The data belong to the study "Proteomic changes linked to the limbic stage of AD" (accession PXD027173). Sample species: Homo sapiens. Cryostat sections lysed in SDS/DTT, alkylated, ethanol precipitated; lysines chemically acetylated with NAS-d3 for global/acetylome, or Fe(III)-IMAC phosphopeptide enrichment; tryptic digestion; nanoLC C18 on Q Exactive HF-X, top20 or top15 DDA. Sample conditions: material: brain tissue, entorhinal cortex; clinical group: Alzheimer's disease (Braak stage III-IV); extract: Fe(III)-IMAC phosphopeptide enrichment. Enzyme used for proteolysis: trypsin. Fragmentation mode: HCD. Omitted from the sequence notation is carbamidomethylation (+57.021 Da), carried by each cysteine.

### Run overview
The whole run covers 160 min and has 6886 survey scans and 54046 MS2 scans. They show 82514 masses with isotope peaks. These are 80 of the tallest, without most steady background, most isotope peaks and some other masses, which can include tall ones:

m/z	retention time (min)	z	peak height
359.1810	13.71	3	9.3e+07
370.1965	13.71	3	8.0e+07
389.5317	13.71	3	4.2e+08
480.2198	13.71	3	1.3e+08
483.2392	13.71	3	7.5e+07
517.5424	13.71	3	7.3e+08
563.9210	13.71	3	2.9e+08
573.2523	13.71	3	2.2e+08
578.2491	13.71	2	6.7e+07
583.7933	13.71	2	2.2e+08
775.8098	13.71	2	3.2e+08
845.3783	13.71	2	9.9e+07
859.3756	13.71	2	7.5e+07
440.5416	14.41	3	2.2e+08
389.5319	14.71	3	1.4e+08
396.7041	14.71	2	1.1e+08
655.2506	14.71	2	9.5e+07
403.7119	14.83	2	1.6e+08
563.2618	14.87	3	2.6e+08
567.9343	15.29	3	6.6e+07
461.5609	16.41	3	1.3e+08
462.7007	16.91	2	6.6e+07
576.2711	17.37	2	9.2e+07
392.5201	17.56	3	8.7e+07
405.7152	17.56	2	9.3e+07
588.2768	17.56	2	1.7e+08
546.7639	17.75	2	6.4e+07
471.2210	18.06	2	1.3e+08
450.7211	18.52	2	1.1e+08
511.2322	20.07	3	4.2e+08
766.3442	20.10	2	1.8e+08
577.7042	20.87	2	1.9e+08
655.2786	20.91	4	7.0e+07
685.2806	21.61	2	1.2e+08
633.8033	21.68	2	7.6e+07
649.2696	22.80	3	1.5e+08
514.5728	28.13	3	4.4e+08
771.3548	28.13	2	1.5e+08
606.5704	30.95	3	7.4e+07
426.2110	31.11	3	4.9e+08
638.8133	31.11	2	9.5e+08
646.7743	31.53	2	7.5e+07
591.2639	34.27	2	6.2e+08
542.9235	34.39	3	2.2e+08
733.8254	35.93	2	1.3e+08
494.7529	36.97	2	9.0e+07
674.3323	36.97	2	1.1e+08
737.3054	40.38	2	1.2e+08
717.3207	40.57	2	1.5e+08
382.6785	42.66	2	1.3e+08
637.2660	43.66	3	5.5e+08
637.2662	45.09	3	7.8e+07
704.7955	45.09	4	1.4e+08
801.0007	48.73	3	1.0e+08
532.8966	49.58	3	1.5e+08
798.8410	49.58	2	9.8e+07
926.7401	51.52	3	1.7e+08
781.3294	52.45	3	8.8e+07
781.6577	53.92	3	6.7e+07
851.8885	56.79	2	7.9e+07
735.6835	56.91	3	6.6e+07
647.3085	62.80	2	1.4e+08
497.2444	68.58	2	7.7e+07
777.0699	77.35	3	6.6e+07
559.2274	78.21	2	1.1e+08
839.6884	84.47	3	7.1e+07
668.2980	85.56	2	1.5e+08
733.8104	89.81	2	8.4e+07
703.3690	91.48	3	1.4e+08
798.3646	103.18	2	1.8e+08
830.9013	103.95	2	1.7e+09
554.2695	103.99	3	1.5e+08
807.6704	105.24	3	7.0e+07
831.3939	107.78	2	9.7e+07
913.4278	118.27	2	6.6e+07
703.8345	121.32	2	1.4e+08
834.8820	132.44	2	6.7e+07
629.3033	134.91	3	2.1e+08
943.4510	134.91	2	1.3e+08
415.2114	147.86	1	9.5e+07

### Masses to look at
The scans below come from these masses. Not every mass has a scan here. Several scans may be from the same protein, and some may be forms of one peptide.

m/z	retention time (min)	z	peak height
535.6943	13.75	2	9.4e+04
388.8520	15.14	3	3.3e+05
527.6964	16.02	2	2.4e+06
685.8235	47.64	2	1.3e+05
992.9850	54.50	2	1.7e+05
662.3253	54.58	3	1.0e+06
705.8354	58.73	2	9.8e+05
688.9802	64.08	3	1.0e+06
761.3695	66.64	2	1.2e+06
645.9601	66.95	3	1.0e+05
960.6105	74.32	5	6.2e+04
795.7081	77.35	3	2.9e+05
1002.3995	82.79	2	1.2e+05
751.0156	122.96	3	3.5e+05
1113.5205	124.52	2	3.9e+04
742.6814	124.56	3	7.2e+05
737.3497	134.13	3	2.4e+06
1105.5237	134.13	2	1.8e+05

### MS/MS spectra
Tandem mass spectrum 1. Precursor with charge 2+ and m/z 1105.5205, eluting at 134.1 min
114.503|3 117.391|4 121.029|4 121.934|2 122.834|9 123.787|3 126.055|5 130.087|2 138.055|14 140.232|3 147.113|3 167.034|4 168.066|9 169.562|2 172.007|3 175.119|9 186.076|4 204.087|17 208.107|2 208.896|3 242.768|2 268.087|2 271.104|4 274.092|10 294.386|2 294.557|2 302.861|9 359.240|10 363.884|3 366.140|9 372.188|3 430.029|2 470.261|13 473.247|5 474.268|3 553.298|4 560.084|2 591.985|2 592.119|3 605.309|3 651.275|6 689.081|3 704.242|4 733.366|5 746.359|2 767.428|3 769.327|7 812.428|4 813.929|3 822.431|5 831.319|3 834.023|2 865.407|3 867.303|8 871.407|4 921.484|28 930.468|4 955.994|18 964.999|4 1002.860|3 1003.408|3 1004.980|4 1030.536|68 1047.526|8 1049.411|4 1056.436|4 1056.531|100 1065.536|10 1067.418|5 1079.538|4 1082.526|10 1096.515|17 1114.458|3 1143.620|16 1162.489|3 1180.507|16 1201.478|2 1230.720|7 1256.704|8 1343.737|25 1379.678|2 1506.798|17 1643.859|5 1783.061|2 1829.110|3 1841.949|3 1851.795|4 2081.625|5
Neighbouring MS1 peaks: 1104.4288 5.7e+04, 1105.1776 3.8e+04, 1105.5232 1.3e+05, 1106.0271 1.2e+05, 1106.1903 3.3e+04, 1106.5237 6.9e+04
Peaks accounted for:
175.12,y1 +R
359.24,y3 +AL
474.27,y4 +D
605.31,y5 +M
733.37,y6 +Q
1030.54,y9 +PSL
1143.62,y10 +L
1256.70,y11 +L
1343.74,y12 +S
1506.80,y13 +Y
1643.86,y14 +H
822.43,y14(2+)
1841.95,y16 +PT
921.48,y16(2+)
1004.98,y17(2+) +S(ph)
704.24,b6
867.30,b7 +Y
1067.42,b9 +SL
1180.51,b10 +L
1851.80,b16
955.99,y17-H3PO4(2+)
271.10,b3-H3PO4
769.33,b7-H3PO4
1049.41,b9-H2O
1082.53,b10-H3PO4
1162.49,b10-H2O
1056.53,p-H3PO4(2+)
1096.52,p-H2O(2+)
Suggested sequence: SNS(ph)PTHYSLLPSLQMDALR
Probability: 90%
Other possibilities: S(ph)NSPTHYSLLPSLQMDALR [10%]
The fragments leave the site open.
Protein: Connector enhancer of kinase suppressor of ras 2 (CNKSR2, Q8WXI2)

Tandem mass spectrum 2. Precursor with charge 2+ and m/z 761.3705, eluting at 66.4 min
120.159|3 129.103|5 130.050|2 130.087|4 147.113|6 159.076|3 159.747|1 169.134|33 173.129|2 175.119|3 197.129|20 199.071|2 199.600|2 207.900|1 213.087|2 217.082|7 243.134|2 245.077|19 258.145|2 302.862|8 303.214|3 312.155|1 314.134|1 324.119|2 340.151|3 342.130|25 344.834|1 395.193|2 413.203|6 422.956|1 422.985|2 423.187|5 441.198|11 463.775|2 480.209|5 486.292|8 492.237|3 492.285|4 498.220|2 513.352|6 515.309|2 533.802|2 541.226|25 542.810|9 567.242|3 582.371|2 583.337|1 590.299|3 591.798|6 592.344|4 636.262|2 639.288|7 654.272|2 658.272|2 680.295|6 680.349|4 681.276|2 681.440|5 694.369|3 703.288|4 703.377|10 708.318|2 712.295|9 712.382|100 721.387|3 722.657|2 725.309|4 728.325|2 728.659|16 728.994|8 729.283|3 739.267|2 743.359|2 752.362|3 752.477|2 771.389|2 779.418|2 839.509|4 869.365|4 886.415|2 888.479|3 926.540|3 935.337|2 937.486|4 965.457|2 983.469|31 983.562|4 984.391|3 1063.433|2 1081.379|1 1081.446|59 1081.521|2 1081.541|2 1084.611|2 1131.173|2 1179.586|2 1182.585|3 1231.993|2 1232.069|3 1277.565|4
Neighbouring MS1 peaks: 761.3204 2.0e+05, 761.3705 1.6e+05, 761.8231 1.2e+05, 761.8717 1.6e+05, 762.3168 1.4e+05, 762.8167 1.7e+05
Peaks accounted for:
147.11,y1 +K
303.21,y2 +R
513.35,y4 +PI
680.35,y5 +S(ph)
779.42,y6 +V
937.49,y8 +SA
1081.54,y10 +GS
1182.59,y11 +T
591.80,y11(2+)
340.15,b3 +(pyro)-QEV
441.20,b4 +T
498.22,b5 +G
129.10,y1-H2O
130.09,y1-NH3
582.37,y5-H3PO4
681.44,y6-H3PO4
752.48,y7-H3PO4
839.51,y8-H3PO4
926.54,y9-H3PO4
463.78,y9-H3PO4(2+)
983.56,y10-H3PO4
492.29,y10-H3PO4(2+)
1084.61,y11-H3PO4
542.81,y11-H3PO4(2+)
592.34,y12-H3PO4(2+)
423.19,b4-H2O
480.21,b5-H2O
567.24,b6-H2O
654.27,b7-H2O
725.31,b8-H2O
213.09,a2
312.16,a3
413.20,a4
712.38,p-H3PO4(2+)
752.36,p-H2O(2+)
258.15,int. VTG
Suggested sequence: (pyro)-QEVTGSSAVS(ph)PIRK
Probability: 99%
Other possibilities: none in contention
Protein: Connector enhancer of kinase suppressor of ras 2 (CNKSR2, Q8WXI2)

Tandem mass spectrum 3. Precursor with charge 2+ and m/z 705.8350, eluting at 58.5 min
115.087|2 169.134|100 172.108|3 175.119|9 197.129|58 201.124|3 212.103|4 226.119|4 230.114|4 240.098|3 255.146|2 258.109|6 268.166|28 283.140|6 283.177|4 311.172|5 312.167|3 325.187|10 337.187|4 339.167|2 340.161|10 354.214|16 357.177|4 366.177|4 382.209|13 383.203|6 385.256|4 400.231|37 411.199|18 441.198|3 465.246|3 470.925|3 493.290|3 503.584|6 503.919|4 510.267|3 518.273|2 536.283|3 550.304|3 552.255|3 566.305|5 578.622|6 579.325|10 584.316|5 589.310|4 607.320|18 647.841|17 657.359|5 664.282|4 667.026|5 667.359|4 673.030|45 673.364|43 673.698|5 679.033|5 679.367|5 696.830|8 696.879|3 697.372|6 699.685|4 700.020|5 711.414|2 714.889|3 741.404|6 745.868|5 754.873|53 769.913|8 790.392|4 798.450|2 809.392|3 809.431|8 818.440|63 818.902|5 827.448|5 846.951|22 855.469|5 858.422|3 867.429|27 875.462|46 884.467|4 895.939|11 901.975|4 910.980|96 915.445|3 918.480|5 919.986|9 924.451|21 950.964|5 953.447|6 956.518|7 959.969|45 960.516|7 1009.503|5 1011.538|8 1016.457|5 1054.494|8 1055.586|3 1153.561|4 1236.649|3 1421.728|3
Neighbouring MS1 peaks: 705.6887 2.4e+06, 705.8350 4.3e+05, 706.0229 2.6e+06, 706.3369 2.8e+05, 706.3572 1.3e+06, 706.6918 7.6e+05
Peaks accounted for:
175.12,y1 +R
385.26,y3 +PI
552.26,y4 +S(ph)
809.39,y7 +SAV
953.45,y9 +GS
1054.49,y10 +T
1153.56,y11 +V
258.11,b2 +QE
357.18,b3 +V
711.41,y7-H3PO4
798.45,y8-H3PO4
855.47,y9-H3PO4
956.52,y10-H3PO4
1055.59,y11-H3PO4
240.10,b2-H2O
339.17,b3-H2O
441.20,b4-NH3
230.11,a2
696.83,p-H2O(2+)
Suggested sequence: QEVTGSSAVS(ph)PIR
Probability: 80%
Other possibilities: QEVTGSS(ph)AVSPIR [5%]
The fragments leave the site open.
Protein: Connector enhancer of kinase suppressor of ras 2 (CNKSR2, Q8WXI2)

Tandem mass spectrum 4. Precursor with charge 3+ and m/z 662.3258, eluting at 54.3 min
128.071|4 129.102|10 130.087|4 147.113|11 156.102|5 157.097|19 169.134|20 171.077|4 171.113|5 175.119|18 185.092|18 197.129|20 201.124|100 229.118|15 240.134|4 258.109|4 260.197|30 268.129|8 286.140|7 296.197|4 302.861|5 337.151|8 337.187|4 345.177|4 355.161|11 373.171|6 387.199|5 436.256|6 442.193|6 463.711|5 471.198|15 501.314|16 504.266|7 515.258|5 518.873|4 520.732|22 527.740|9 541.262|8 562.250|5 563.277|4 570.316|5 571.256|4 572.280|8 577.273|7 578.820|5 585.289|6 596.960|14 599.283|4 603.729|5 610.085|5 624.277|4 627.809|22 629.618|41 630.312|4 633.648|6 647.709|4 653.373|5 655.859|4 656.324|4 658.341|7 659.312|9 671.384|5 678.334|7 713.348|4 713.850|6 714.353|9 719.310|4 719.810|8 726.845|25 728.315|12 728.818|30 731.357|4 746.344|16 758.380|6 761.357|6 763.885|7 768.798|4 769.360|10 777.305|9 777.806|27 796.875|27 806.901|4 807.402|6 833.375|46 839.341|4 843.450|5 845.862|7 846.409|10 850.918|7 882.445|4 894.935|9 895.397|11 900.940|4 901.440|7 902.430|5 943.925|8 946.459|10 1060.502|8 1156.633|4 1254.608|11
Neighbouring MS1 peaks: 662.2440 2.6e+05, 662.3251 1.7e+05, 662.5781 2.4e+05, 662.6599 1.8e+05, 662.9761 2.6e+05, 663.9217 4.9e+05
Peaks accounted for:
175.12,y1 +R
501.31,y4 +PTK
769.36,y6 +ST(ph)
882.45,y7 +I
1254.61,y11
627.81,y11(2+)
678.33,y12(2+) +T
713.85,y13(2+) +A
806.90,y15(2+) +SV
900.94,y17(2+) +TS
185.09,b2 +SP
286.14,b3 +T
373.17,b4 +S
630.31,b7 +SVA
731.36,b8 +T
671.38,y6-H3PO4
1156.63,y11-H3PO4
578.82,y11-H3PO4(2+)
268.13,b3-H2O
355.16,b4-H2O
442.19,b5-H2O
541.26,b6-H2O
713.35,b8-H2O
157.10,a2
345.18,a4
656.32,p-H2O(3+)
714.35,y13(2+) isotope
807.40,y15(2+) isotope
901.44,y17(2+) isotope
Suggested sequence: SPTSSVATPSSTIST(ph)PTKR
Probability: 65%
Other possibilities: SPTSSVATPSSTIS(ph)TPTKR [35%]
The fragments leave the site open.
Protein: Connector enhancer of kinase suppressor of ras 2 (CNKSR2, Q8WXI2)

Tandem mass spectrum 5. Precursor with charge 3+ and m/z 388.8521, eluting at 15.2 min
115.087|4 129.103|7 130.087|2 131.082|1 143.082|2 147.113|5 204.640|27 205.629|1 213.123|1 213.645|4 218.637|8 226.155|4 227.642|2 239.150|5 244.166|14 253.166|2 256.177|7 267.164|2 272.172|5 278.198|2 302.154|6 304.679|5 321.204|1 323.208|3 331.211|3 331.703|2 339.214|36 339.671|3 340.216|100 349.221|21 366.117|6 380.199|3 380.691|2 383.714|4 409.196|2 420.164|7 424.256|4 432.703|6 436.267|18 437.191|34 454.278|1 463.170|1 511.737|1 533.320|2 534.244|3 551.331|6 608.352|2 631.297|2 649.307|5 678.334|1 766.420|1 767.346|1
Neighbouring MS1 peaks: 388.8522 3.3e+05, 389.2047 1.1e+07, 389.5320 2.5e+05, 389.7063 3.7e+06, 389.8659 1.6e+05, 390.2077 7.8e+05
Peaks accounted for:
272.17,y2 +PR
767.35,y6
432.70,y7(2+) +P
511.74,y9(2+) +SA
143.08,b2 +AA
766.42,y7-H3PO4
383.71,y7-H3PO4(2+)
115.09,a2
Suggested sequence: AASAPAKES(ph)PR
Probability: 90%
Other possibilities: none in contention
Protein: Treacle protein (TCOF1, Q13428)

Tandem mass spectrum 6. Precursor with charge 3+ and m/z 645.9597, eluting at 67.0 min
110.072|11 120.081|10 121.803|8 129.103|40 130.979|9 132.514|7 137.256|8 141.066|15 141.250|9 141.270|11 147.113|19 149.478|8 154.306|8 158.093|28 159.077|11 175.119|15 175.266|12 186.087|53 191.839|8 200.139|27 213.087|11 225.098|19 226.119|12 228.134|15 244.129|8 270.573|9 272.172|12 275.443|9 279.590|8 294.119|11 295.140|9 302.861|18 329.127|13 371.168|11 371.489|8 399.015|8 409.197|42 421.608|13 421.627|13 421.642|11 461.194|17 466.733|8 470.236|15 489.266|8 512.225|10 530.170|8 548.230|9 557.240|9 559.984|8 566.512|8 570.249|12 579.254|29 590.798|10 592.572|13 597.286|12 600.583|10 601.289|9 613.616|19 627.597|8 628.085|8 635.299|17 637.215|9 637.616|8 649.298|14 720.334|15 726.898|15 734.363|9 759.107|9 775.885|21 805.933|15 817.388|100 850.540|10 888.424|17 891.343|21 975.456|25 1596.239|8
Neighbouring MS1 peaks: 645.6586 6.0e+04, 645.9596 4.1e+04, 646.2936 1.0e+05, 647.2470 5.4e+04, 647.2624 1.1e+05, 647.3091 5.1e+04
Peaks accounted for:
147.11,y1 +K
489.27,y4 +VEN
649.30,y5 +C
720.33,y6 +A
817.39,y7 +P
409.20,y7(2+)
888.42,y8 +A
975.46,y9 +S
186.09,b2 +NA
371.17,b4 +GQ
470.24,b5 +V
129.10,y1-H2O
244.13,y2-NH3
635.30,y12-H3PO4(2+)
734.36,y14-H3PO4(2+)
225.10,b3-H2O
158.09,a2
329.13,int. PAC
557.24,int. PACVE
Suggested sequence: NAGQVVS(ph)PQSAPACVENK
Probability: 99%
Other possibilities: none in contention
Protein: Sodium-driven chloride bicarbonate exchanger (SLC4A10, Q6U841)

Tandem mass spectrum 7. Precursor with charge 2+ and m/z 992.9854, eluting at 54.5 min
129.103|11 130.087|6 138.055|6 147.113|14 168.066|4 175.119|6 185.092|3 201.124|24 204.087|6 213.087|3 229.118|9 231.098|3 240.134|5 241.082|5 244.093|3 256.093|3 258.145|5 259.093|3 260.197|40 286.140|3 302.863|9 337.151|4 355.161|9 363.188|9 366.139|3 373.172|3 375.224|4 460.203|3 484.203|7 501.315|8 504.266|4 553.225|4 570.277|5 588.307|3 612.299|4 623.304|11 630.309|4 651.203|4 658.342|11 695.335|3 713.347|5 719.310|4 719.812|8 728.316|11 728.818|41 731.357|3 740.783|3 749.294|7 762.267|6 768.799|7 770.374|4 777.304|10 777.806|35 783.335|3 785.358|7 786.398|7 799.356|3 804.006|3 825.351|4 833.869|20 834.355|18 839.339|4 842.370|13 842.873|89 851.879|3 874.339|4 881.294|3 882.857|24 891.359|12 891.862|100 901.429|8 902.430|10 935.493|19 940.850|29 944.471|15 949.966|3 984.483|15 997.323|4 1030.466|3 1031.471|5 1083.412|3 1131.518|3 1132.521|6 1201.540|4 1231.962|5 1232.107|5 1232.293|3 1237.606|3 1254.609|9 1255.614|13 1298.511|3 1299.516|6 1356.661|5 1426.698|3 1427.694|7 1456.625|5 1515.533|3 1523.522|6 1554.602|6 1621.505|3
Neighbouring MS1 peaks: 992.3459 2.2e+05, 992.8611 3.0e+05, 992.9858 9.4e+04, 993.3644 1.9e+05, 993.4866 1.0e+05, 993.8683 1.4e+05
Peaks accounted for:
175.12,y1 +R
501.32,y4 +PTK
1254.61,y11
1426.70,y13 +AT
185.09,b2 +SP
286.14,b3 +T
373.17,b4 +S
460.20,b5 +S
630.31,b7 +VA
731.36,b8 +T
570.28,y10-H2O(2+)
355.16,b4-H2O
612.30,b7-H2O
713.35,b8-H2O
258.15,a3
1255.61,y11 isotope
Suggested sequence: SPTSSVATPSSTIST(ph)PTKR
Probability: 30%
Other possibilities: SPTSSVATPSSTIS(ph)TPTKR [30%]; SPTSSVATPSST(ph)ISTPTKR [10%]; SPTSSVATPSS(ph)TISTPTKR [10%]
The fragments leave the site open.
Protein: Connector enhancer of kinase suppressor of ras 2 (CNKSR2, Q8WXI2)

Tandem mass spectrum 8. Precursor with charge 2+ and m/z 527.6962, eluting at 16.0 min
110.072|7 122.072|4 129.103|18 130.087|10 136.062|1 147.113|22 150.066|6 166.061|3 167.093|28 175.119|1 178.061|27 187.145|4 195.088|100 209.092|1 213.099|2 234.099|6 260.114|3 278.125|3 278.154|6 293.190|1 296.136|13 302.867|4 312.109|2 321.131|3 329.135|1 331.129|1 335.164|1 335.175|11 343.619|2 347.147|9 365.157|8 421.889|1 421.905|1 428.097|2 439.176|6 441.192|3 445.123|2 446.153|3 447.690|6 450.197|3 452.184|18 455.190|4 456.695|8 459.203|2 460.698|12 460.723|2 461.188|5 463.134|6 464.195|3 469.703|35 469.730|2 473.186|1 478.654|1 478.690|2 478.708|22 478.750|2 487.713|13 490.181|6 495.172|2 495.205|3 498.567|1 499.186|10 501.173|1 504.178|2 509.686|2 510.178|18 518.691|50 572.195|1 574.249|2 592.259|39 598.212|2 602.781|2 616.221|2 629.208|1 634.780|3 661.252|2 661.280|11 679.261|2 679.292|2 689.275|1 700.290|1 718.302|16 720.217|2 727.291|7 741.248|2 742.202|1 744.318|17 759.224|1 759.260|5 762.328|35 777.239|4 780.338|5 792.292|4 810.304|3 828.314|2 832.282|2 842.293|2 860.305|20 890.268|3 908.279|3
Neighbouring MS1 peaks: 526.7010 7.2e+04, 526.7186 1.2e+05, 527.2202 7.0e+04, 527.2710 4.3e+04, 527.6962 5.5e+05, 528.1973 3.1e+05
Peaks accounted for:
147.11,y1 +K
278.15,y2 +M
335.18,y3 +G
495.21,y4 +C
592.26,y5 +P
759.26,y6 +S(ph)
860.31,y7 +T
499.19,y8(2+) +H
195.09,b2 +GH
296.14,b3 +T
463.13,b4 +S(ph)
720.22,b6 +PC
777.24,b7 +G
908.28,b8 +M
129.10,y1-H2O
130.09,y1-NH3
661.28,y6-H3PO4
741.25,y6-H2O
762.33,y7-H3PO4
842.29,y7-H2O
450.20,y8-H3PO4(2+)
490.18,y8-H2O(2+)
278.13,b3-H2O
365.16,b4-H3PO4
445.12,b4-H2O
679.26,b7-H3PO4
759.22,b7-H2O
810.30,b8-H3PO4
890.27,b8-H2O
167.09,a2
478.71,p-H3PO4(2+)
518.69,p-H2O(2+)
446.15,int. PCGM
110.07,imm. H
Suggested sequence: GHTS(ph)PCGMK
Probability: 99%
Other possibilities: none in contention
Protein: Sodium-driven chloride bicarbonate exchanger (SLC4A10, Q6U841)

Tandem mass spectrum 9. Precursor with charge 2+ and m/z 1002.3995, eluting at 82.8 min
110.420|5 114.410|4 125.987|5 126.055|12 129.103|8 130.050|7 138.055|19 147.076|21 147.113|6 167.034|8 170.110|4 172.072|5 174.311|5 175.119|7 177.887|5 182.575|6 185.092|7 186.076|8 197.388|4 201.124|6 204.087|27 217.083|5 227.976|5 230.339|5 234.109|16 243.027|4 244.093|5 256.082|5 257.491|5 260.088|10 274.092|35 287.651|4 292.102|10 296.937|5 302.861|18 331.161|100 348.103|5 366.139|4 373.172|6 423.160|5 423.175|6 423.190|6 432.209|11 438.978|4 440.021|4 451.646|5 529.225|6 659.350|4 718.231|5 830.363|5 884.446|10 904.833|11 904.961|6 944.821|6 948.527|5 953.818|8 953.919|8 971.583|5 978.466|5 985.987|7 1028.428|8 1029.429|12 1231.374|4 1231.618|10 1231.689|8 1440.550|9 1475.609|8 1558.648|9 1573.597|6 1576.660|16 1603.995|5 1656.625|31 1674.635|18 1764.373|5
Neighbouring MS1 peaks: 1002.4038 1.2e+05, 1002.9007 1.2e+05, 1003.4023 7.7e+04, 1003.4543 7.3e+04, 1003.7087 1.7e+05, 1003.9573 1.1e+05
Peaks accounted for:
147.08,y1 +Q
234.11,y2 +S
331.16,y3 +P
432.21,y4 +T
260.09,b3 +DSG
373.17,b4 +L
830.36,b8
130.05,y1-NH3
217.08,y2-NH3
529.23,y5-H2O
1028.43,b10-H3PO4
Suggested sequence: DSGLEDGRES(ph)PSFDTPSQ
Probability: 85%
Other possibilities: DSGLEDGRESPS(ph)FDTPSQ [5%]
The fragments leave the site open.
Protein: Sodium-driven chloride bicarbonate exchanger (SLC4A10, Q6U841)

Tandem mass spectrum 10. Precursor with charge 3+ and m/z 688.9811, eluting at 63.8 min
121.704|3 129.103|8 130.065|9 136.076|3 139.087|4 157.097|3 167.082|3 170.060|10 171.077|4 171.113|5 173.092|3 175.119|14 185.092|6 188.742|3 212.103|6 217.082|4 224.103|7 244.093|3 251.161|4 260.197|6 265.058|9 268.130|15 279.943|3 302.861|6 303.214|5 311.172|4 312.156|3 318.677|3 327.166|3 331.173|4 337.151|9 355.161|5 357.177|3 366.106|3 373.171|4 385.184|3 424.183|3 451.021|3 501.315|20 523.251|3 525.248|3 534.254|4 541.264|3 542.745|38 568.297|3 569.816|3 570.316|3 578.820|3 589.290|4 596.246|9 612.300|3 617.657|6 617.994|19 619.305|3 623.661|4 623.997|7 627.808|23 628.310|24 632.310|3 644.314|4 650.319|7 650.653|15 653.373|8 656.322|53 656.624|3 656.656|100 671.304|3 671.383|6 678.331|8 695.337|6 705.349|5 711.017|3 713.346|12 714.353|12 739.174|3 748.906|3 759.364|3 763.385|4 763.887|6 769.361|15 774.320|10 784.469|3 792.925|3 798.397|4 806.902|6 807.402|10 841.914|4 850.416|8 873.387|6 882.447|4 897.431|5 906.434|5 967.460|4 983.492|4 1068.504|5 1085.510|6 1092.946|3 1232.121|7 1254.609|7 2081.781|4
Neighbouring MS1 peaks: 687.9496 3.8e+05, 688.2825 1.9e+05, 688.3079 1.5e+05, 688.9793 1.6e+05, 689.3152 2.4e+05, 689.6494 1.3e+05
Peaks accounted for:
175.12,y1 +R
303.21,y2 +K
501.32,y4 +PT
251.16,y4(2+)
769.36,y6 +ST(ph)
385.18,y6(2+)
882.45,y7 +I
983.49,y8 +T
1254.61,y11 +PSS
627.81,y11(2+)
678.33,y12(2+) +T
763.39,y14(2+) +VA
806.90,y15(2+) +S
850.42,y16(2+) +S
265.06,b2 +S(ph)P
366.11,b3 +T
671.38,y6-H3PO4
784.47,y7-H3PO4
578.82,y11-H3PO4(2+)
167.08,b2-H3PO4
268.13,b3-H3PO4
355.16,b4-H3PO4
541.26,b6-H3PO4
612.30,b7-H3PO4
713.35,b8-H3PO4
897.43,b10-H3PO4
1085.51,b12-H3PO4
656.32,p-H3PO4(3+)
357.18,int. ATPS
373.17,int. PTSS
628.31,y11(2+) isotope
656.66,p-H3PO4(3+) isotope
763.89,y14(2+) isotope
807.40,y15(2+) isotope
Suggested sequence: S(ph)PTSSVATPSSTIST(ph)PTKR
Probability: 60%
Other possibilities: S(ph)PTSSVATPSSTIS(ph)TPTKR [35%]
The fragments leave the site open.
Protein: Connector enhancer of kinase suppressor of ras 2 (CNKSR2, Q8WXI2)

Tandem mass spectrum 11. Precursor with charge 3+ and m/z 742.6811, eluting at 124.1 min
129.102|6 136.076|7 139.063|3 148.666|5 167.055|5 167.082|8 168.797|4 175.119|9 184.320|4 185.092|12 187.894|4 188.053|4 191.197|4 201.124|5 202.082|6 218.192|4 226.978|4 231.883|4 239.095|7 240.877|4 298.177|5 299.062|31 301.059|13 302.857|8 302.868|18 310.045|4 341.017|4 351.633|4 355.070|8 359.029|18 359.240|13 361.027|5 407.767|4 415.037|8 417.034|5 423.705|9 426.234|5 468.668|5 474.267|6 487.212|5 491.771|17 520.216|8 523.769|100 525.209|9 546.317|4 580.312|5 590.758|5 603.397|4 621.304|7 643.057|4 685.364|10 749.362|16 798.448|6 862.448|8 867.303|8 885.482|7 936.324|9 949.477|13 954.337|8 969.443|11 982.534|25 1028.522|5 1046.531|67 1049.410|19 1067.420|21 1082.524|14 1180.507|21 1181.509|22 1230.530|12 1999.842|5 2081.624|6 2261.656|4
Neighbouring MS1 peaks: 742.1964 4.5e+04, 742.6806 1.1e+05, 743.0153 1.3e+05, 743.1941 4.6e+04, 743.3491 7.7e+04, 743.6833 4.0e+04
Against scan 1, the neutral mass is about 16.00 Da heavier. The peaks in common include scan 1's b7, b9, b10, y1, y3 and y4. Shifted by that mass: scan 1's y5 to 621.30, y6 to 749.36, y9 to 1046.53.
Peaks accounted for:
175.12,y1 +R
359.24,y3 +AL
474.27,y4 +D
621.30,y5 +M(ox)
749.36,y6 +Q
862.45,y7 +L
949.48,y8 +S
1046.53,y9 +P
523.77,y9(2+)
580.31,y10(2+) +L
202.08,b2 +SN
867.30,b7
954.34,b8 +S
1067.42,b9 +L
1180.51,b10 +L
590.76,b10(2+)
685.36,y6-CH4SO
798.45,y7-CH4SO
885.48,y8-CH4SO
982.53,y9-CH4SO
1028.52,y9-H2O
491.77,y9-CH4SO(2+)
936.32,b8-H2O
468.67,b8-H2O(2+)
969.44,b9-H3PO4
1049.41,b9-H2O
525.21,b9-H2O(2+)
1082.52,b10-H3PO4
167.08,int. PS-H2O
185.09,int. PS
201.12,int. SL
298.18,int. LPS
426.23,int. PSLQ
136.08,imm. Y
1181.51,b10 isotope
Suggested sequence: SNS(ph)PTHYSLLPSLQM(ox)DALR
Probability: 85%
Other possibilities: SNSPT(ph)HYSLLPSLQM(ox)DALR [15%]
The fragments leave the site open.
Protein: Connector enhancer of kinase suppressor of ras 2 (CNKSR2, Q8WXI2)

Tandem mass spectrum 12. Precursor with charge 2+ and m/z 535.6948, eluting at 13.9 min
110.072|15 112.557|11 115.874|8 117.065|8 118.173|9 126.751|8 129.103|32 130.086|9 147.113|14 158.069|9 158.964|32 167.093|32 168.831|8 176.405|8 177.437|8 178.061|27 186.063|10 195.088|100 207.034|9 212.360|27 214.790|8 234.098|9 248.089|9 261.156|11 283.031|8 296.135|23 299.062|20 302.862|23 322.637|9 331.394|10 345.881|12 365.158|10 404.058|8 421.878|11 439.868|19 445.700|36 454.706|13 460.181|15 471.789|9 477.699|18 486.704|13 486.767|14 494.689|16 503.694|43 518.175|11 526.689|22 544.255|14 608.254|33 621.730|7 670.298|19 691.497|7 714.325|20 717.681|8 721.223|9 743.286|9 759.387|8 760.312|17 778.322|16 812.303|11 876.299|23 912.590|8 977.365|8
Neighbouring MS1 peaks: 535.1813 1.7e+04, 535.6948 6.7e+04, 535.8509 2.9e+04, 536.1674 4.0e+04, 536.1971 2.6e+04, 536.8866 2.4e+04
Compared with scan 8, this peptide measures about 16.00 Da heavier. The peaks in common include that scan's b2, b3 and y1. Shifted by that mass: scan 8's y5 to 608.25, y7 to 876.30.
Peaks accounted for:
147.11,y1 +K
608.25,y5
876.30,y7 +TS(ph)
195.09,b2 +GH
296.14,b3 +T
129.10,y1-H2O
130.09,y1-NH3
544.26,y5-CH4SO
778.32,y7-H3PO4
812.30,y7-CH4SO
365.16,b4-H3PO4
167.09,a2
486.70,p-H3PO4(2+)
503.69,p-CH4SO(2+)
526.69,p-H2O(2+)
110.07,imm. H
Suggested sequence: GHTS(ph)PCGM(ox)K
Probability: 98%
Other possibilities: none in contention
Protein: Sodium-driven chloride bicarbonate exchanger (SLC4A10, Q6U841)

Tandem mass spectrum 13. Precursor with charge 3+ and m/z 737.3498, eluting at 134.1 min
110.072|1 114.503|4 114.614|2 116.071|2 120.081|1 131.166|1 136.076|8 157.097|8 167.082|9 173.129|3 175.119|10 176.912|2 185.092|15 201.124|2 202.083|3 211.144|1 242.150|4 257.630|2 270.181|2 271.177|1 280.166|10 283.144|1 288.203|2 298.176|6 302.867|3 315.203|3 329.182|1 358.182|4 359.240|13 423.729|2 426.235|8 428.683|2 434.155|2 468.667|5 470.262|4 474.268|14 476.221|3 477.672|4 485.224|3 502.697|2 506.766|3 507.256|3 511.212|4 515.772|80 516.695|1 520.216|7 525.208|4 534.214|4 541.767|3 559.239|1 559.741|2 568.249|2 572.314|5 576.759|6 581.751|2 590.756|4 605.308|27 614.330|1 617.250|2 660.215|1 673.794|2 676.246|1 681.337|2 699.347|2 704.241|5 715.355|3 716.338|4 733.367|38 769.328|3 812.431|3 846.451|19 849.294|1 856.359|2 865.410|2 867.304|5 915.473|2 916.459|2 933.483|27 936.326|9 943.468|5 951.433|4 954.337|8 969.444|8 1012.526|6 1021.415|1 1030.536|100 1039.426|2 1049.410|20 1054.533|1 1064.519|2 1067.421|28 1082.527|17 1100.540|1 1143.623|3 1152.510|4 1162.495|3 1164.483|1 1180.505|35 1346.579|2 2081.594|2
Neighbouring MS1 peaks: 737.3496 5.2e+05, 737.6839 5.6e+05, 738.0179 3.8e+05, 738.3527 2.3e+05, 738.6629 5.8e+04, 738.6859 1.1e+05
Same neutral mass as scan 1, at another charge and at about the same time. Recurring here: that scan's b10, y1, y3, y4, y5, y6, y9 and y10.
Peaks accounted for:
175.12,y1 +R
288.20,y2 +L
359.24,y3 +A
474.27,y4 +D
605.31,y5 +M
733.37,y6 +Q
846.45,y7 +L
423.73,y7(2+)
933.48,y8 +S
1030.54,y9 +P
515.77,y9(2+)
1143.62,y10 +L
572.31,y10(2+)
202.08,b2 +SN
704.24,b6
867.30,b7 +Y
434.16,b7(2+)
954.34,b8 +S
477.67,b8(2+)
1067.42,b9 +L
534.21,b9(2+)
1180.51,b10 +L
590.76,b10(2+)
271.18,y2-NH3
715.36,y6-H2O
716.34,y6-NH3
358.18,y6-H2O(2+)
915.47,y8-H2O
916.46,y8-NH3
1012.53,y9-H2O
506.77,y9-H2O(2+)
507.26,y9-NH3(2+)
769.33,b7-H3PO4
849.29,b7-H2O
856.36,b8-H3PO4
936.33,b8-H2O
428.68,b8-H3PO4(2+)
468.67,b8-H2O(2+)
969.44,b9-H3PO4
1049.41,b9-H2O
485.22,b9-H3PO4(2+)
525.21,b9-H2O(2+)
1082.53,b10-H3PO4
1162.50,b10-H2O
541.77,b10-H3PO4(2+)
581.75,b10-H2O(2+)
1346.58,b12-H2O
673.79,b12-H2O(2+)
676.25,a6
1039.43,a9
1152.51,a10
157.10,int. PS-CO
167.08,int. PS-H2O
173.13,int. SL-CO
185.09,int. PS
201.12,int. SL
211.14,int. LP
242.15,int. LQ
280.17,int. LPS-H2O
298.18,int. LPS
329.18,int. SLQ
426.24,int. PSLQ
699.35,int. PTHYSL
110.07,imm. H
136.08,imm. Y
Suggested sequence: SNS(ph)PTHYSLLPSLQMDALR
Probability: 90%
Other possibilities: SNSPT(ph)HYSLLPSLQMDALR [10%]
The fragments leave the site open.
Protein: Connector enhancer of kinase suppressor of ras 2 (CNKSR2, Q8WXI2)

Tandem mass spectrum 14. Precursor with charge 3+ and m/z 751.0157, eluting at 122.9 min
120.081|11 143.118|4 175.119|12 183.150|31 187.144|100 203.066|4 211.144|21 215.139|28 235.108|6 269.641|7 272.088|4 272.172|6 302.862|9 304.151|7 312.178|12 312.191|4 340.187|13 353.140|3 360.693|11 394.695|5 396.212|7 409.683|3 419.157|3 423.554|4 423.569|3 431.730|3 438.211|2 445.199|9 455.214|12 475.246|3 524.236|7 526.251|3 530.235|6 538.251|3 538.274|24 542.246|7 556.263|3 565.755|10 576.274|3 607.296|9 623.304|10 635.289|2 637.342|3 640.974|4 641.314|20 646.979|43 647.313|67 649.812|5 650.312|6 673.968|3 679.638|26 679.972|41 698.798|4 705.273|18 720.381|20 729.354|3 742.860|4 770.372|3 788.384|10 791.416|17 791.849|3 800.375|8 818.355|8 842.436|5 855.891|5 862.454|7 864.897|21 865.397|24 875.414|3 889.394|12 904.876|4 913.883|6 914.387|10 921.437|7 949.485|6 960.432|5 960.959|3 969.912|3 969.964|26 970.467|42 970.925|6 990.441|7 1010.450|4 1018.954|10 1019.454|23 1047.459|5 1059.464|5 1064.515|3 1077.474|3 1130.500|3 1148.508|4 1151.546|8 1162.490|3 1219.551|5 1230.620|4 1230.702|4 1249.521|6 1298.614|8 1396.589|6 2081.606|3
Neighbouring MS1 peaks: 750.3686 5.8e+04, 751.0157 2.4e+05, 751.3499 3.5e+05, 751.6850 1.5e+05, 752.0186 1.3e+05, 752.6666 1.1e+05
Peaks accounted for:
175.12,y1 +R
312.18,y2 +H
538.27,y4 +PE
269.64,y4(2+)
705.27,y5 +S(ph)
353.14,y5(2+)
818.36,y6 +I
409.68,y6(2+)
889.39,y7 +A
445.20,y7(2+)
960.43,y8 +A
1047.46,y9 +S
524.24,y9(2+)
1162.49,y10 +D
1249.52,y11 +S
1396.59,y12 +F
698.80,y12(2+)
791.85,y14(2+) +SV
913.88,y16(2+) +ED
1018.95,y18(2+) +PL
679.64,y18(3+)
215.14,b2 +TL
312.19,b3 +P
607.30,y5-H3PO4
304.15,y5-H3PO4(2+)
720.38,y6-H3PO4
360.69,y6-H3PO4(2+)
791.42,y7-H3PO4
396.21,y7-H3PO4(2+)
862.45,y8-H3PO4
431.73,y8-H3PO4(2+)
949.49,y9-H3PO4
475.25,y9-H3PO4(2+)
1064.52,y10-H3PO4
1151.55,y11-H3PO4
576.27,y11-H3PO4(2+)
1298.61,y12-H3PO4
649.81,y12-H3PO4(2+)
742.86,y14-H3PO4(2+)
800.38,y15-H3PO4(2+)
864.90,y16-H3PO4(2+)
904.88,y16-H2O(2+)
921.44,y17-H3PO4(2+)
969.96,y18-H3PO4(2+)
187.14,a2
183.15,int. LP-CO
203.07,int. DS
211.14,int. LP
235.11,int. FS
340.19,int. PLE
455.21,int. PLED
542.25,int. PLEDS
641.31,int. PLEDSV
120.08,imm. F
650.31,y12-H3PO4(2+) isotope
679.97,y18(3+) isotope
865.40,y16-H3PO4(2+) isotope
914.39,y16(2+) isotope
970.47,y18-H3PO4(2+) isotope
1019.45,y18(2+) isotope
Suggested sequence: TLPLEDSVFSDSAAIS(ph)PEHR
Probability: 99%
Other possibilities: none in contention
Protein: Connector enhancer of kinase suppressor of ras 2 (CNKSR2, Q8WXI2)

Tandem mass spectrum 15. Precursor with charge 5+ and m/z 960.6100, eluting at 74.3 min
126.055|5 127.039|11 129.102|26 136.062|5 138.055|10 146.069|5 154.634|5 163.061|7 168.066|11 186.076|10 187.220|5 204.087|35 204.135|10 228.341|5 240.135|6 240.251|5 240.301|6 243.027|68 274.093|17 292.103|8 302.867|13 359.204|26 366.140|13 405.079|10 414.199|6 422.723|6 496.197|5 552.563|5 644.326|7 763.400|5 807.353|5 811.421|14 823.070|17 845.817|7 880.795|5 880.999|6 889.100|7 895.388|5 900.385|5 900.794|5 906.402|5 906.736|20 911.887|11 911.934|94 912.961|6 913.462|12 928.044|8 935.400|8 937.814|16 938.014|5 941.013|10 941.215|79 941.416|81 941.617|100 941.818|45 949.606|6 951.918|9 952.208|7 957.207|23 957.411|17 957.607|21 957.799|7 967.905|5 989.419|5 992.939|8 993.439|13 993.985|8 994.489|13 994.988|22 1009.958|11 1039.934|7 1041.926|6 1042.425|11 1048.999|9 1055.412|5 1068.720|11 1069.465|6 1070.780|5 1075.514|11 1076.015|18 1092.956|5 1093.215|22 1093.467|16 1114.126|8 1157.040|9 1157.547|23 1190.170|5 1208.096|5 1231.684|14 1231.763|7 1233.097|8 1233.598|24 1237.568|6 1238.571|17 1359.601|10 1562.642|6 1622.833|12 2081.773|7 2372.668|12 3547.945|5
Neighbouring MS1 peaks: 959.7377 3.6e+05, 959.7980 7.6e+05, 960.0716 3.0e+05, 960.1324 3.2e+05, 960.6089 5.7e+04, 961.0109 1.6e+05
Peaks accounted for: no assignments
Suggested sequence: none found

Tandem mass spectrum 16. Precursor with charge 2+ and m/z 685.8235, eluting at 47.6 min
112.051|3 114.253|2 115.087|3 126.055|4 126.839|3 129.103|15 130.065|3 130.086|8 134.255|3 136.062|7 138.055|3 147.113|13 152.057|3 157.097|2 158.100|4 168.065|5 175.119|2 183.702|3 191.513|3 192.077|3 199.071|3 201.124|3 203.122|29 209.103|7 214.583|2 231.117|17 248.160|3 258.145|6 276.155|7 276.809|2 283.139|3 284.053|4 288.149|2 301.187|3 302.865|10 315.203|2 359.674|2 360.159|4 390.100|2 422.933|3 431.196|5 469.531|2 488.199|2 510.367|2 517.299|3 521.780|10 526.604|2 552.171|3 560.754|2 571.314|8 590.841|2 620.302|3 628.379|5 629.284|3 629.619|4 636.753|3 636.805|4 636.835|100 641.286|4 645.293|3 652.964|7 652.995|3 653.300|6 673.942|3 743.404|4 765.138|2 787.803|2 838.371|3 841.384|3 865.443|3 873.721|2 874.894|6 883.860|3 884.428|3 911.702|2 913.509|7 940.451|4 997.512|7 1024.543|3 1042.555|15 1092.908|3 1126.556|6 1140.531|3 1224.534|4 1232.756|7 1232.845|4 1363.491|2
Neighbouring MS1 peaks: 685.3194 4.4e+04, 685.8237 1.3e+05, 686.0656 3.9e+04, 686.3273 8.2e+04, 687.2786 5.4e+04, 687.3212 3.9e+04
Peaks accounted for:
147.11,y1 +K
276.16,y2 +E
841.38,y6
940.45,y7 +V
1140.53,y9 +EA
620.30,y10(2+) +V
231.12,b2 +MV
360.16,b3 +E
431.20,b4 +A
645.29,b6 +VD
1224.53,b10
129.10,y1-H2O
130.09,y1-NH3
258.15,y2-H2O
628.38,y5-H3PO4
743.40,y6-H3PO4
913.51,y8-H3PO4
1042.56,y9-H3PO4
521.78,y9-H3PO4(2+)
571.31,y10-H3PO4(2+)
884.43,b8-H3PO4
997.51,b9-H3PO4
1126.56,b10-H3PO4
203.12,a2
636.84,p-H3PO4(2+)
Suggested sequence: MVEAVDRT(ph)IEK
Probability: 99%
Other possibilities: none in contention
Protein: Protein ZNF365 (ZNF365, Q70YC5)

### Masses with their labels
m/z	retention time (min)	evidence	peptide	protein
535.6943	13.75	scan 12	GHTS(ph)PCGM(ox)K	SLC4A10
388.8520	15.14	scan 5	AASAPAKES(ph)PR	TCOF1
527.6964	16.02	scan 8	GHTS(ph)PCGMK	SLC4A10
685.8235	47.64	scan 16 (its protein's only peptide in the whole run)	MVEAVDRT(ph)IEK	ZNF365 (rests on one peptide)
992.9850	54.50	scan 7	SPTSSVATPSSTIST(ph)PTKR (site uncertain)	CNKSR2
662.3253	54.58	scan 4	SPTSSVATPSSTIST(ph)PTKR (site uncertain)	CNKSR2
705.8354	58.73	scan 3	QEVTGSSAVS(ph)PIR (site uncertain)	CNKSR2
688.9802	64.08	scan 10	S(ph)PTSSVATPSSTIST(ph)PTKR (site uncertain)	CNKSR2
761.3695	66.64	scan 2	(pyro)-QEVTGSSAVS(ph)PIRK	CNKSR2
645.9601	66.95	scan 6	NAGQVVS(ph)PQSAPACVENK	SLC4A10
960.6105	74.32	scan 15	unknown	-
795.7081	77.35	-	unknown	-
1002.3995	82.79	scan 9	DSGLEDGRES(ph)PSFDTPSQ (site uncertain)	SLC4A10
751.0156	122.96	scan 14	TLPLEDSVFSDSAAIS(ph)PEHR	CNKSR2
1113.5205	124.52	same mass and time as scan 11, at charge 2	SNS(ph)PTHYSLLPSLQM(ox)DALR (site uncertain)	CNKSR2
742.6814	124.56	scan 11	SNS(ph)PTHYSLLPSLQM(ox)DALR (site uncertain)	CNKSR2
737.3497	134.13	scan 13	SNS(ph)PTHYSLLPSLQMDALR (site uncertain)	CNKSR2
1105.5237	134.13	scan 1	SNS(ph)PTHYSLLPSLQMDALR (site uncertain)	CNKSR2

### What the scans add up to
- Scans 1, 2, 3, 4, 7, 10, 11, 13 and 14: 5 peptides of Connector enhancer of kinase suppressor of ras 2 (CNKSR2, Q8WXI2). These scans cover residues 325-343, 503-521, 747-760 and 786-805 of its 1034 residues.
- Scans 6, 8, 9 and 12: 3 peptides of Sodium-driven chloride bicarbonate exchanger (SLC4A10, Q6U841). These scans cover residues 80-97, 255-272 and 294-302 of its 1118 residues.